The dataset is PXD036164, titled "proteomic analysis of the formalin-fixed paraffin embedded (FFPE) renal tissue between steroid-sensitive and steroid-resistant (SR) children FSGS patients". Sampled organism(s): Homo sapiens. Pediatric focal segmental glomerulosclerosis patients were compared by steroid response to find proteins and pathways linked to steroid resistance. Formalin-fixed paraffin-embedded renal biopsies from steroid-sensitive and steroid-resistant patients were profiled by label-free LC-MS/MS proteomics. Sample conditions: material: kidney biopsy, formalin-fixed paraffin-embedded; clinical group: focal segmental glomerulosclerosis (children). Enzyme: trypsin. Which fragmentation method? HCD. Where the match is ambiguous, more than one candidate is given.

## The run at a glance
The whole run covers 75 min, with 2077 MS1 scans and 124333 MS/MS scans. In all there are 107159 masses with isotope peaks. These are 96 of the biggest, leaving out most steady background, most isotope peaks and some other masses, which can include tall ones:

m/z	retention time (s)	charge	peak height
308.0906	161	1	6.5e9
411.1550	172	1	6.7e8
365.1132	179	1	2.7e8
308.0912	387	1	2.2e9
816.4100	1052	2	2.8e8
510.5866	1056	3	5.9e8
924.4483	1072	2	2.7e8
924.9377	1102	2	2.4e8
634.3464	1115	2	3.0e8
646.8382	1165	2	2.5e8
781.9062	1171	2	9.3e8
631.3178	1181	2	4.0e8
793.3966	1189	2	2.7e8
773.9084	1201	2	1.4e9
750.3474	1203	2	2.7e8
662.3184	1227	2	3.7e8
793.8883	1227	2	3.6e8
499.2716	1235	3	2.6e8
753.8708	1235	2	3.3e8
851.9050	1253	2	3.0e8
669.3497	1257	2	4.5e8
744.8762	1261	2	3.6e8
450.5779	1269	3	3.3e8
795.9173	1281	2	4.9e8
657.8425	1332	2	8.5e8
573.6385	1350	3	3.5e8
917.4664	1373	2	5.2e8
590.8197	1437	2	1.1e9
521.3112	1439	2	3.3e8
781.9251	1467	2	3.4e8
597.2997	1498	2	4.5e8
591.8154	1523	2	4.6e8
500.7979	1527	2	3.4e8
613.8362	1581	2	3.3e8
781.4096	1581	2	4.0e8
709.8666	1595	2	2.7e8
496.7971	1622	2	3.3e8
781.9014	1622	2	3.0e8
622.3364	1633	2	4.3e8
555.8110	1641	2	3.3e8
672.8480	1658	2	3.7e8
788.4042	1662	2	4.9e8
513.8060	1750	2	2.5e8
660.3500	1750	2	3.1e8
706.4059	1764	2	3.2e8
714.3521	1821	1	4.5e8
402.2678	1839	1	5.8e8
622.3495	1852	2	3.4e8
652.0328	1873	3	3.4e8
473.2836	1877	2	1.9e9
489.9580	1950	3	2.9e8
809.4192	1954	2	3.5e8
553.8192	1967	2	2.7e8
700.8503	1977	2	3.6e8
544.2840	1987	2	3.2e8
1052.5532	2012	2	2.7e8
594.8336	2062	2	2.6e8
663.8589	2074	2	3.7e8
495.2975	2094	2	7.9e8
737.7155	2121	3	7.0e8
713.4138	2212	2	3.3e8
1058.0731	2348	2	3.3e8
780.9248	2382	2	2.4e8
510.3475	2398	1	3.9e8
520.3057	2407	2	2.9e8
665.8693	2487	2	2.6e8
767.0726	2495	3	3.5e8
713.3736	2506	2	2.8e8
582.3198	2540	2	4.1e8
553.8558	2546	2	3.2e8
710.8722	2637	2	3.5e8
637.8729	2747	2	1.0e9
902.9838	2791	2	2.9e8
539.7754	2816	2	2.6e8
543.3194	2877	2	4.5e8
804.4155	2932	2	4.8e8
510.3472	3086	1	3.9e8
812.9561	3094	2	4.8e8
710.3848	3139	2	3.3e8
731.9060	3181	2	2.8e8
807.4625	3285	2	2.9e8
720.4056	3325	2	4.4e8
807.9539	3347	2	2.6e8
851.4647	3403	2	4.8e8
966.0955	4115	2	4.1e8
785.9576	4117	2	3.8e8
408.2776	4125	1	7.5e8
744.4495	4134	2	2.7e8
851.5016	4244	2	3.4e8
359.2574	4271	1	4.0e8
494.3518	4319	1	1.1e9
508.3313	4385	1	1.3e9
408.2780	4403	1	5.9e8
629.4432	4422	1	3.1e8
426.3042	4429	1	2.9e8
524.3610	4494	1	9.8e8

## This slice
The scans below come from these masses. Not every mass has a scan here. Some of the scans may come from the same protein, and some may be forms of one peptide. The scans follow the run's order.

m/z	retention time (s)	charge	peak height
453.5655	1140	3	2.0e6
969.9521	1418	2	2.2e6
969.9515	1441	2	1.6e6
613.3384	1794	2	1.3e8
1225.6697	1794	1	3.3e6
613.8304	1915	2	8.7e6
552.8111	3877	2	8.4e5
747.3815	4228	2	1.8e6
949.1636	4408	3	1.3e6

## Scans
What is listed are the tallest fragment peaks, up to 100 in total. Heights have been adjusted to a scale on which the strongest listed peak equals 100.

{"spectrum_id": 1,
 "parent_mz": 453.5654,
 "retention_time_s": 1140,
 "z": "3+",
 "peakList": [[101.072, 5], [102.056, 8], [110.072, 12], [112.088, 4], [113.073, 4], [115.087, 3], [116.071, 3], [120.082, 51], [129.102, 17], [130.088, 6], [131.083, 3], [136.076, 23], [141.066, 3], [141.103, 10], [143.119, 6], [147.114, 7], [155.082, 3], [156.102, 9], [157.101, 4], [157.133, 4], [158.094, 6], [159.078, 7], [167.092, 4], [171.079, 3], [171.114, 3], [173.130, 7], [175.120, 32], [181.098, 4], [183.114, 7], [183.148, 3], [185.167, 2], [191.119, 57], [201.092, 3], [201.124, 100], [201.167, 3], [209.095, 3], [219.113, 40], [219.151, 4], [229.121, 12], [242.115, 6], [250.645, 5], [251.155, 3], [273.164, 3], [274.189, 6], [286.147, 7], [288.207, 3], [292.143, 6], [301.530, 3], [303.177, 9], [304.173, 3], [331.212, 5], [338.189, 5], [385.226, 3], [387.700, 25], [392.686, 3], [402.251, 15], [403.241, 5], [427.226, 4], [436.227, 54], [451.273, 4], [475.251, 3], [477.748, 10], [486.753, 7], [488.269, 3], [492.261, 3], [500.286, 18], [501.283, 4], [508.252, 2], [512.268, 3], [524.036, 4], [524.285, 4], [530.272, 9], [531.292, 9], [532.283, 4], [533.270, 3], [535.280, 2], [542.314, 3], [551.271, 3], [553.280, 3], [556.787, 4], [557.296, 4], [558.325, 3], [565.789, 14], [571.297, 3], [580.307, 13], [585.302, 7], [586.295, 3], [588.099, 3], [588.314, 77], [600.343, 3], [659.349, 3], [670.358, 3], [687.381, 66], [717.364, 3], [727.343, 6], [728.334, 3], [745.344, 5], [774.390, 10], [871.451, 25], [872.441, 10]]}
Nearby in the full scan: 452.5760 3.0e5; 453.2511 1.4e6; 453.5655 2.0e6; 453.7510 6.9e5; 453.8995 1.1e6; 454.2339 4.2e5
Rank 1: DIASTPH[+57.0215]ELYR
Assignment confidence: likely
From: Collagen alpha-2(VI) chain (COL6A2, P12110), if the peptide is right
Peaks accounted for: a2 201.124; y6++ 436.227; y1 175.120; y6 871.451; y5++ 387.700; imm. Y 136.076; y9++ 565.789; y4 580.307; b2 229.121; imm. H 110.072; y5 774.390; y7-H2O++ 477.748; y8++ 530.272; imm. E 102.056; y7++ 486.753; b6 585.302; y1-NH3 158.094; y2 338.189; y3 451.273; a6 557.296; y9-H2O++ 556.787; imm. R-NH3 112.088; y6-H2O++ 427.226

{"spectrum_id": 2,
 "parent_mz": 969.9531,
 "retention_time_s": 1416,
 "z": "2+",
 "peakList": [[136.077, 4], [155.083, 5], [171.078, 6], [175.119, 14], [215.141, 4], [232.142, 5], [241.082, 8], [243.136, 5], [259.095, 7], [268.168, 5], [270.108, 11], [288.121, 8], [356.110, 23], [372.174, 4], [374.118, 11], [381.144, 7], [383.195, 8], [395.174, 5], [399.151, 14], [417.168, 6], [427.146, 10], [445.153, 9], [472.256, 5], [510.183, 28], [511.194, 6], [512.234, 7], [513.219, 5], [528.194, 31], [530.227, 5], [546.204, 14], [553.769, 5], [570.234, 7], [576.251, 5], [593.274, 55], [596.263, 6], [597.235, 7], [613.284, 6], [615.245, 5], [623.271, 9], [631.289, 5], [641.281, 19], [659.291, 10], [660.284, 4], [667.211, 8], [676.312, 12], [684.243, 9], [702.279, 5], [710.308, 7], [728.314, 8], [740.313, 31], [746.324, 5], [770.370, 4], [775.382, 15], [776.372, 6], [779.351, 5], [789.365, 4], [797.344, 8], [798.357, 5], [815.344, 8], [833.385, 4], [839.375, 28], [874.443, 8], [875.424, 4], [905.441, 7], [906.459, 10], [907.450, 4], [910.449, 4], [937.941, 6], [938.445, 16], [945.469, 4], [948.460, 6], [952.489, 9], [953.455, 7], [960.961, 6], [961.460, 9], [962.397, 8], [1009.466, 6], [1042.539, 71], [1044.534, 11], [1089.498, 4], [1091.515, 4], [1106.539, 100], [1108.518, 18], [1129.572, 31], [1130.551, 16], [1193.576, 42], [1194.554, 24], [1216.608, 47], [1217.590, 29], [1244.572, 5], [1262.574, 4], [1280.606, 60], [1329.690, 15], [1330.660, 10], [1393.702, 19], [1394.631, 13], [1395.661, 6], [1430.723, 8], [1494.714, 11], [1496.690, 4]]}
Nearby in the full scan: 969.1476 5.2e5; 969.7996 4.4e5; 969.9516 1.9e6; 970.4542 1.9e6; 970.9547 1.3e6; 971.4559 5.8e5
Rank 1: EEDATLSSPAVVM[+15.9949]PTM[+31.9898]GR
Assignment confidence: probable
From: Methylmalonate-semialdehyde/malonate-semialdehyde dehydrogenase [acylating], mitochondrial (ALDH6A1, Q02252)
Peaks accounted for: y10 1106.539; y10-CH4SO 1042.539; y12 1280.606; y5 593.274; y12-CH4SO 1216.608; y11 1193.576; b5-H2O 528.194; y6 740.313; y11-CH4SO 1129.572; y7 839.375; b3-H2O 356.110; y13 1393.702; b6-H2O 641.281; y8 938.445; y7-CH4SO 775.382; y13-CH4SO 1329.690; y1 175.119; b5 546.204; y6-CH4SO 676.312; b3 374.118; internal DAT-H2O 270.108; y14 1494.714; b6 659.291; b4-H2O 427.146; b4 445.153; b7-H2O 728.314; internal DAT 288.121; b2-H2O 241.082; b8-H2O 815.344; b2 259.095; y9 1009.466; y10++ 553.769; b7 746.324; y2 232.142; y3 395.174; internal PAV 268.168; y5-NH3 576.251; internal TL 215.141; y12-H2O 1262.574; y10-NH3 1089.498

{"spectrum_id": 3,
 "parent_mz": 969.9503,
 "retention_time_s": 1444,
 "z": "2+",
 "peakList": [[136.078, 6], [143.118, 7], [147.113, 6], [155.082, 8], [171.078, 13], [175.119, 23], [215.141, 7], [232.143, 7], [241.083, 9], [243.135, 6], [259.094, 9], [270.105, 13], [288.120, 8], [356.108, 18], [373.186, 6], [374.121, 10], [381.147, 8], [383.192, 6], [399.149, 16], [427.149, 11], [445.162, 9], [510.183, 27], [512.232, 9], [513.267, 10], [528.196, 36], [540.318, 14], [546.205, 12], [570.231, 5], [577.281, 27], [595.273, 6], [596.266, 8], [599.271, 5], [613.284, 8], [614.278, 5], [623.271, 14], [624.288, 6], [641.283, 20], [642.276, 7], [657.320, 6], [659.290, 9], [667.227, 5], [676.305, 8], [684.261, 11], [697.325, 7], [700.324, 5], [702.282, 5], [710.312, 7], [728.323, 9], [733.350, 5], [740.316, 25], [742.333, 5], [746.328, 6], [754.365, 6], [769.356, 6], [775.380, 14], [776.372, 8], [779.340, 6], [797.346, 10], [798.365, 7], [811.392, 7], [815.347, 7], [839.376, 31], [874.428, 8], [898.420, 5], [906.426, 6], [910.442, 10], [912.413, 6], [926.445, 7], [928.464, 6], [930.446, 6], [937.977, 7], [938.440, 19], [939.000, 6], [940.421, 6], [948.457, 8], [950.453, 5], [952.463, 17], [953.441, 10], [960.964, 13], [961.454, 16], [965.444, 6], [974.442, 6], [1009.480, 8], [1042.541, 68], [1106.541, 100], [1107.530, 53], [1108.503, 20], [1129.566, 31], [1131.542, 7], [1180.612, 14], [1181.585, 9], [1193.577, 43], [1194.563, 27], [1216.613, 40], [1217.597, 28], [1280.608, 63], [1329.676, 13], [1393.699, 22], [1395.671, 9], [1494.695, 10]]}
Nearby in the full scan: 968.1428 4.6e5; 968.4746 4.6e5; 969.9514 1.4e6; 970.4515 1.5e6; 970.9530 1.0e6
Same precursor as scan 2 and at about the same time. A modification may sit on another residue here, which would move the fragments between the two sites. Recurring here: scan 2's y6, y7, y8, y9, y10, y11, y12 and y13.
Rank 1: EEDATLSSPAVVM[+31.9898]PTM[+15.9949]GR
Assignment confidence: likely
Lower-ranked matches: EEDATLSSPAVVM[+31.9898]P[+15.9949]TMGR, unlikely
Too few site-determining ions to place the modification firmly.
From: Methylmalonate-semialdehyde/malonate-semialdehyde dehydrogenase [acylating], mitochondrial (ALDH6A1, Q02252)
Fragments explained for the first candidate: y10 1106.541; y10-CH4SO 1042.541; y12 1280.608; y11 1193.577; y12-CH4SO 1216.613; b5-H2O 528.196; y7 839.376; y5 577.281; y6 740.316; y1 175.119; y13 1393.699; b6-H2O 641.283; y8 938.440; b3-H2O 356.108; p-NH3++ 961.454; y7-CH4SO 775.380; b5 546.205; b4-H2O 427.149; b3 374.121; b12-H2O 1181.585; b4 445.162; b7-H2O 728.323; b2-H2O 241.083; b2 259.094; b6 659.290; internal DAT 288.120; y9 1009.480; b8-H2O 815.347; y2 232.143; b9-H2O 912.413; b7 746.328

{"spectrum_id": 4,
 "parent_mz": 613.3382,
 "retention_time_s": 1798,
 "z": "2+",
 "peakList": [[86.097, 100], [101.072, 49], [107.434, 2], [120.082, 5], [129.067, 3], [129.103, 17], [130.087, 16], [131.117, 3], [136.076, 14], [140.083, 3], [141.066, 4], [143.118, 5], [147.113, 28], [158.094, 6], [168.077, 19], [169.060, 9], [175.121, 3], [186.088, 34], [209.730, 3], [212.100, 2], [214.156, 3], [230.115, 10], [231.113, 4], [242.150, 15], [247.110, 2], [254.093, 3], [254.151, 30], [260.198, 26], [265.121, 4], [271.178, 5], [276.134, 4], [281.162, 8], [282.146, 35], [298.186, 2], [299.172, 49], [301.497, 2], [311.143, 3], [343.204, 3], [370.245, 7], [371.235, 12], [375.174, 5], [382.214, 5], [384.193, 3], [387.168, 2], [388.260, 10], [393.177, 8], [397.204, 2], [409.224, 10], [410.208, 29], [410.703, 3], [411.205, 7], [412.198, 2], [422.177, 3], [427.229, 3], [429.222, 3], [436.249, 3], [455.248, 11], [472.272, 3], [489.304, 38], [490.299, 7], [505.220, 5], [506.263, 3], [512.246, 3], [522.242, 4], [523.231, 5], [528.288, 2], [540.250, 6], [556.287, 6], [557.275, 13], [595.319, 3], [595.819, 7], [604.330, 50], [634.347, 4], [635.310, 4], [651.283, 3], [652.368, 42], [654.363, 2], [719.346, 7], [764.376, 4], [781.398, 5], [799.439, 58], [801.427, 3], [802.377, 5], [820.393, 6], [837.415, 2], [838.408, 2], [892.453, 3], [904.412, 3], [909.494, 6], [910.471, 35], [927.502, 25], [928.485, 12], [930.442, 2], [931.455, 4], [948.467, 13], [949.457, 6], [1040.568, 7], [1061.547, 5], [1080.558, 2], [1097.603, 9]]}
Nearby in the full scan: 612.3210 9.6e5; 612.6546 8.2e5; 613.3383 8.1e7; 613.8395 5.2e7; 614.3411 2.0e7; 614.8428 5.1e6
Rank 1: QGIQFYTQLK
Assignment confidence: confident
From: Methylmalonate-semialdehyde/malonate-semialdehyde dehydrogenase [acylating], mitochondrial (ALDH6A1, Q02252)
Peaks accounted for: imm. L/I 86.097; y6 799.439; p-H2O++ 604.330; a1 101.072; b3 299.172; y5 652.368; y4 489.304; y7-NH3 910.471; b3-NH3 282.146; b2 186.088; b4-NH3 410.208; y1 147.113; y2 260.198; y7 927.502; b2-H2O 168.077; y1-H2O 129.103; y1-NH3 130.087; internal IQ 242.150; imm. Y 136.076; b8-H2O 948.467; b5-NH3 557.275; y3-NH3 371.235; y7-H2O++ 455.248; y3 388.260; b4-H2O 409.224; internal TQ 230.115; b2-NH3 169.060; y9 1097.603; internal YTQ 393.177; b3-H2O 281.162; y8 1040.568; b6-H2O 719.346; y3-H2O 370.245; b5-H2O 556.287; a2 158.094; internal QFYT 540.250; y7-H2O 909.494; b7-H2O 820.393; imm. F 120.082; b9-H2O 1061.547; a3 271.178; internal YT 265.121; internal QF 276.134; internal YTQL 506.263; internal FY 311.143; b4 427.229; internal IQ-CO 214.156; y4-NH3 472.272; b7 838.408; internal YT-H2O 247.110

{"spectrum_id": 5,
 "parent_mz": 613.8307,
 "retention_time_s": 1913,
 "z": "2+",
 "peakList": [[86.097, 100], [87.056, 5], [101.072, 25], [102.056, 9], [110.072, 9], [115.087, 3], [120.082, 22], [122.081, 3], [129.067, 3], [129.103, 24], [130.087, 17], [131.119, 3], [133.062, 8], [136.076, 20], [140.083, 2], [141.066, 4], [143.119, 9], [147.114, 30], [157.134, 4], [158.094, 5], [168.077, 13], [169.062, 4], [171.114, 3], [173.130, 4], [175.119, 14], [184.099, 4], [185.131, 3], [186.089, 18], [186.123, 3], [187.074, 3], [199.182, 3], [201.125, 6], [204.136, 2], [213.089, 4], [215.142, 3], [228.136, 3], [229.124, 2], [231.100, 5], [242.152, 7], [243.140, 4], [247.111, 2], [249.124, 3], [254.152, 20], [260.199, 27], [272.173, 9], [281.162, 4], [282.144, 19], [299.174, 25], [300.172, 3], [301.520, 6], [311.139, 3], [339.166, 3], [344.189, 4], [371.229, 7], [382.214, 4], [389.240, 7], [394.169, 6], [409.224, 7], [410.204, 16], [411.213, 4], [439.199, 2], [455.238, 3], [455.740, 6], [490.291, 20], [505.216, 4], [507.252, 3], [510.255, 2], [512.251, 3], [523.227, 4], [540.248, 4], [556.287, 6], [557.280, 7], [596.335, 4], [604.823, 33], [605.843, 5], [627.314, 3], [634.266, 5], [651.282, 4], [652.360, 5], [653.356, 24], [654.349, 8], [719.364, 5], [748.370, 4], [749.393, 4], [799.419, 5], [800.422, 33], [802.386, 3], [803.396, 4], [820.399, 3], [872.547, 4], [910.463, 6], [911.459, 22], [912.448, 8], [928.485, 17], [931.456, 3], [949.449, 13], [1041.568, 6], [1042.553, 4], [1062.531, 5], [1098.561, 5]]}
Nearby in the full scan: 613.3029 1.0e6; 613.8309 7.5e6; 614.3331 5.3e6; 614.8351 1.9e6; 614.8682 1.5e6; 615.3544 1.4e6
Against scan 4, the neutral mass is about 0.98 Da heavier. The peaks in common include that scan's b2, b3, y1 and y2. Moved by the same mass: that scan's y3 to 389.240, y4 to 490.291, y5 to 653.356, y6 to 800.422, y7 to 928.485.
Rank 1: QGIQFYTQ[+0.9840]LK
Assignment confidence: confident
From: Methylmalonate-semialdehyde/malonate-semialdehyde dehydrogenase [acylating], mitochondrial (ALDH6A1, Q02252)
Peaks accounted for: imm. L/I 86.097; y6 800.422; p-H2O++ 604.823; y1 147.114; y2 260.199; b3 299.174; a1 101.072; y5 653.356; y1-H2O 129.103; y7-NH3 911.459; imm. F 120.082; y4 490.291; imm. Y 136.076; b3-NH3 282.144; b2 186.089; y7 928.485; y1-NH3 130.087; b4-NH3 410.204; b2-H2O 168.077; b8-H2O 949.449; internal GI-CO 143.119; y3 389.240; y3-H2O 371.229; internal IQ 242.152; b5-NH3 557.280; b4-H2O 409.224; y7-H2O++ 455.740; b5-H2O 556.287; y8 1041.568; internal TQ[+0.9840] 231.100; a2 158.094; b6-H2O 719.364; b9-H2O 1062.531; b2-NH3 169.062; internal QFYT 540.248; b3-H2O 281.162; internal TQ[+0.9840]-H2O 213.089; b7-H2O 820.399; internal GI 171.114; internal YTQ[+0.9840]L 507.252; internal FY 311.139; internal QFY 439.199

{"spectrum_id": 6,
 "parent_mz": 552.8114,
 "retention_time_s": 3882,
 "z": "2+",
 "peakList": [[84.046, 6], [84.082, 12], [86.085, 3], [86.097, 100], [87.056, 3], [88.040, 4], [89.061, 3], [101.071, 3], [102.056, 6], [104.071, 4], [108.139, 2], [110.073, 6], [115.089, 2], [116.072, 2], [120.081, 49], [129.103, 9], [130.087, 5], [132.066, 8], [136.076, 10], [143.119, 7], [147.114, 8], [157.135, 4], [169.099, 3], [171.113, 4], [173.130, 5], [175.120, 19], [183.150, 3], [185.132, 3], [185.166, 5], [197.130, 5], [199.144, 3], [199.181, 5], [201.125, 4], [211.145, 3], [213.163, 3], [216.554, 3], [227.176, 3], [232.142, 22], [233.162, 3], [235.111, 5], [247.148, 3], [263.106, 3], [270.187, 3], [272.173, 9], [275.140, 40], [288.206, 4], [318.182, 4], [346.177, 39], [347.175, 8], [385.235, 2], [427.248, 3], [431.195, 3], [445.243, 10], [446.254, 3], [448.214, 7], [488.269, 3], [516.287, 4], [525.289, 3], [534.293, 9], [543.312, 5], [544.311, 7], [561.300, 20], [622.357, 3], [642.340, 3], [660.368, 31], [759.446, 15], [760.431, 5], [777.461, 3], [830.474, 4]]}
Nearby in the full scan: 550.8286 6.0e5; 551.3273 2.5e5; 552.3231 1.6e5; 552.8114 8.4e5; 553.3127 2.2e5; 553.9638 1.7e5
Rank 1: [+27.9949]-VFAVVITDGR
Assignment confidence: probable
From: Collagen alpha-2(VI) chain (COL6A2, P12110)
Peaks accounted for: imm. L/I 86.097; imm. F 120.081; b2 275.140; b3 346.177; y6 660.368; y2 232.142; y5 561.300; y1 175.120; y7 759.446; b4 445.243; internal AV-CO 143.119; b5 544.311; y4 448.214; y8 830.474; a3 318.182; internal AV 171.113; imm. D 88.040; a2 247.148; y4-NH3 431.195; internal VV 199.144

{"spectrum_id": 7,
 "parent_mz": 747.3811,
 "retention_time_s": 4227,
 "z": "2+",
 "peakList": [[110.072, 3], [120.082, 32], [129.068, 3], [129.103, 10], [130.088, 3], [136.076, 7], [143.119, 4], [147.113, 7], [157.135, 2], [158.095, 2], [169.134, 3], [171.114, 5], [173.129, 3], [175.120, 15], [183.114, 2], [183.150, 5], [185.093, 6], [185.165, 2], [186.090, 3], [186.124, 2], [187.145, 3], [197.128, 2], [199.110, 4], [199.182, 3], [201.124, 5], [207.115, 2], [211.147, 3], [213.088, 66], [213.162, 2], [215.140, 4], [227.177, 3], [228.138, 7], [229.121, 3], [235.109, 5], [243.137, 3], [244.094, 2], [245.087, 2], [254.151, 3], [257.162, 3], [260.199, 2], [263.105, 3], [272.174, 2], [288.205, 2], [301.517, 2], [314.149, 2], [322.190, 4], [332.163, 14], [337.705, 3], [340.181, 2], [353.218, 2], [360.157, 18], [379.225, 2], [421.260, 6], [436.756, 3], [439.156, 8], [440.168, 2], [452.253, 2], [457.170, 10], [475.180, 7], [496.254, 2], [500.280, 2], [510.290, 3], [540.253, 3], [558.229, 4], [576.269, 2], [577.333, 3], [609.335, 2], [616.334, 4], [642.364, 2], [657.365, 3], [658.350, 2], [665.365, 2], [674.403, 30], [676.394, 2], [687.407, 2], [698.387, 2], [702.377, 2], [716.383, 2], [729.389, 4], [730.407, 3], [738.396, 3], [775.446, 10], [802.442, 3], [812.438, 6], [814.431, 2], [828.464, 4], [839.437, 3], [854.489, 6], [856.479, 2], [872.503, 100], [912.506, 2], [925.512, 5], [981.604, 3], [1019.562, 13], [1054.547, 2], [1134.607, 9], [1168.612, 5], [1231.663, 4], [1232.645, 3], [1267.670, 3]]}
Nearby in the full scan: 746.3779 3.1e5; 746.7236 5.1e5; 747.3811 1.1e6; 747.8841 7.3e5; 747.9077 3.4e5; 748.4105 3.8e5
Rank 1: [+27.9949]-SFPDFPTPGVVFR
Assignment confidence: probable
From: Adenine phosphoribosyltransferase (APRT, P07741)
Peaks accounted for: y8 872.503; internal PD 213.088; imm. F 120.082; y6 674.403; b3 360.157; y1 175.120; a3 332.163; y9 1019.562; b4-H2O 457.170; y7 775.446; y10 1134.607; b4 475.180; y8-H2O 854.489; internal PD-CO 185.093; y3 421.260; a2 235.109; internal PT-CO 171.114; internal PT 199.110; y2 322.190; y11 1231.663; y11++ 616.334; y9++ 510.290; y6++ 337.705; b2 263.105; internal PGV 254.151; y8++ 436.756; internal PGVV 353.218; y1-NH3 158.095; y7-H2O++ 379.225; internal PTPGV 452.253

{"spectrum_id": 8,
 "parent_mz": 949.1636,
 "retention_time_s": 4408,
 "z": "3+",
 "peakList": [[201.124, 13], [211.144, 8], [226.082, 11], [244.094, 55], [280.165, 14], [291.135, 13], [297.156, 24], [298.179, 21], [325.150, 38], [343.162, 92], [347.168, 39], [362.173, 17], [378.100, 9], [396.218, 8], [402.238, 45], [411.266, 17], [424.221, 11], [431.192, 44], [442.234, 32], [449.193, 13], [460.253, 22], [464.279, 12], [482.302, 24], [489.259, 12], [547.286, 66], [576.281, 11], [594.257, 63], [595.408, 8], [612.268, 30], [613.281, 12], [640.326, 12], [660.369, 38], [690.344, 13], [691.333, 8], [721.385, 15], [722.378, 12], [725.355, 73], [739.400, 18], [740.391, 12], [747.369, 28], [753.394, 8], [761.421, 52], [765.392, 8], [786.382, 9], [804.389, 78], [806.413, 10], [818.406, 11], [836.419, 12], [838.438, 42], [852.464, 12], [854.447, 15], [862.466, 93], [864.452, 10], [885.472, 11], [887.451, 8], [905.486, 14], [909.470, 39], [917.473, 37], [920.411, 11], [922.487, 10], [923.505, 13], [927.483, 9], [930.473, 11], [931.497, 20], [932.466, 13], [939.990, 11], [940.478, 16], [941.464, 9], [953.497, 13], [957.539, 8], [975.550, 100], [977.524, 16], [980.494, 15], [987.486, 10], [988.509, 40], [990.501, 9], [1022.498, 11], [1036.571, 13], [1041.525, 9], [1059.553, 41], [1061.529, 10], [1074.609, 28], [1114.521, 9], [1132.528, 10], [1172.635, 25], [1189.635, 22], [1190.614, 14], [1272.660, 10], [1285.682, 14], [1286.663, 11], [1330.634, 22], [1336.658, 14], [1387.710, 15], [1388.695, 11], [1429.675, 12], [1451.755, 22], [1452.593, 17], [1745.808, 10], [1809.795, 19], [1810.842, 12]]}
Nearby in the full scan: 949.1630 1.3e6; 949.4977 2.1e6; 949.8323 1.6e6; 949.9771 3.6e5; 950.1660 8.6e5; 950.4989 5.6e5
Rank 1: Q[+0.9840]NVVPTVLALGSDVDM[+15.9949]DVLTTLSLGDR
Assignment confidence: probable
From: Collagen alpha-2(VI) chain (COL6A2, P12110)
Peaks accounted for: y9 975.550; y8 862.466; b3 343.162; y5 547.286; b2 244.094; y7 761.421; y3 347.168; b3-H2O 325.150; y6 660.369; b4 442.234; y10 1074.609; internal PTVLA 482.302; y4 460.253; internal VPT 298.179; b7 739.400; y13-CH4SO 1387.710; b7-H2O 721.385; internal VPT-H2O 280.165; b6 640.326; b7-NH3 722.378; b4-H2O 424.221; b2-H2O 226.082; internal DM[+15.9949]D 378.100; y9-H2O 957.539

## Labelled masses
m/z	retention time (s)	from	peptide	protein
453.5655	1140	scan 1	DIASTPH[+57.0215]ELYR (uncertain)	COL6A2, if the peptide is right
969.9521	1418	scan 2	EEDATLSSPAVVM[+15.9949]PTM[+31.9898]GR	ALDH6A1
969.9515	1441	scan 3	EEDATLSSPAVVM[+31.9898]PTM[+15.9949]GR (site uncertain)	ALDH6A1
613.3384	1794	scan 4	QGIQFYTQLK	ALDH6A1
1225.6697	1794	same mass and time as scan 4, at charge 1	QGIQFYTQLK	ALDH6A1
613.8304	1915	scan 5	QGIQFYTQ[+0.9840]LK	ALDH6A1
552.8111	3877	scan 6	[+27.9949]-VFAVVITDGR	COL6A2
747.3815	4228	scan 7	[+27.9949]-SFPDFPTPGVVFR	APRT
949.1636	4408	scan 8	Q[+0.9840]NVVPTVLALGSDVDM[+15.9949]DVLTTLSLGDR	COL6A2

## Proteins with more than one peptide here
- Scans 2, 3, 4 and 5: 2 peptides of Methylmalonate-semialdehyde/malonate-semialdehyde dehydrogenase [acylating], mitochondrial (ALDH6A1, Q02252). These scans cover residues 501-510 and 518-535 of its 535 residues.
- Scans 6 and 8: 2 peptides of Collagen alpha-2(VI) chain (COL6A2, P12110). These scans cover residues 725-734 and 967-993 of its 1019 residues. Scan 1 may belong here too.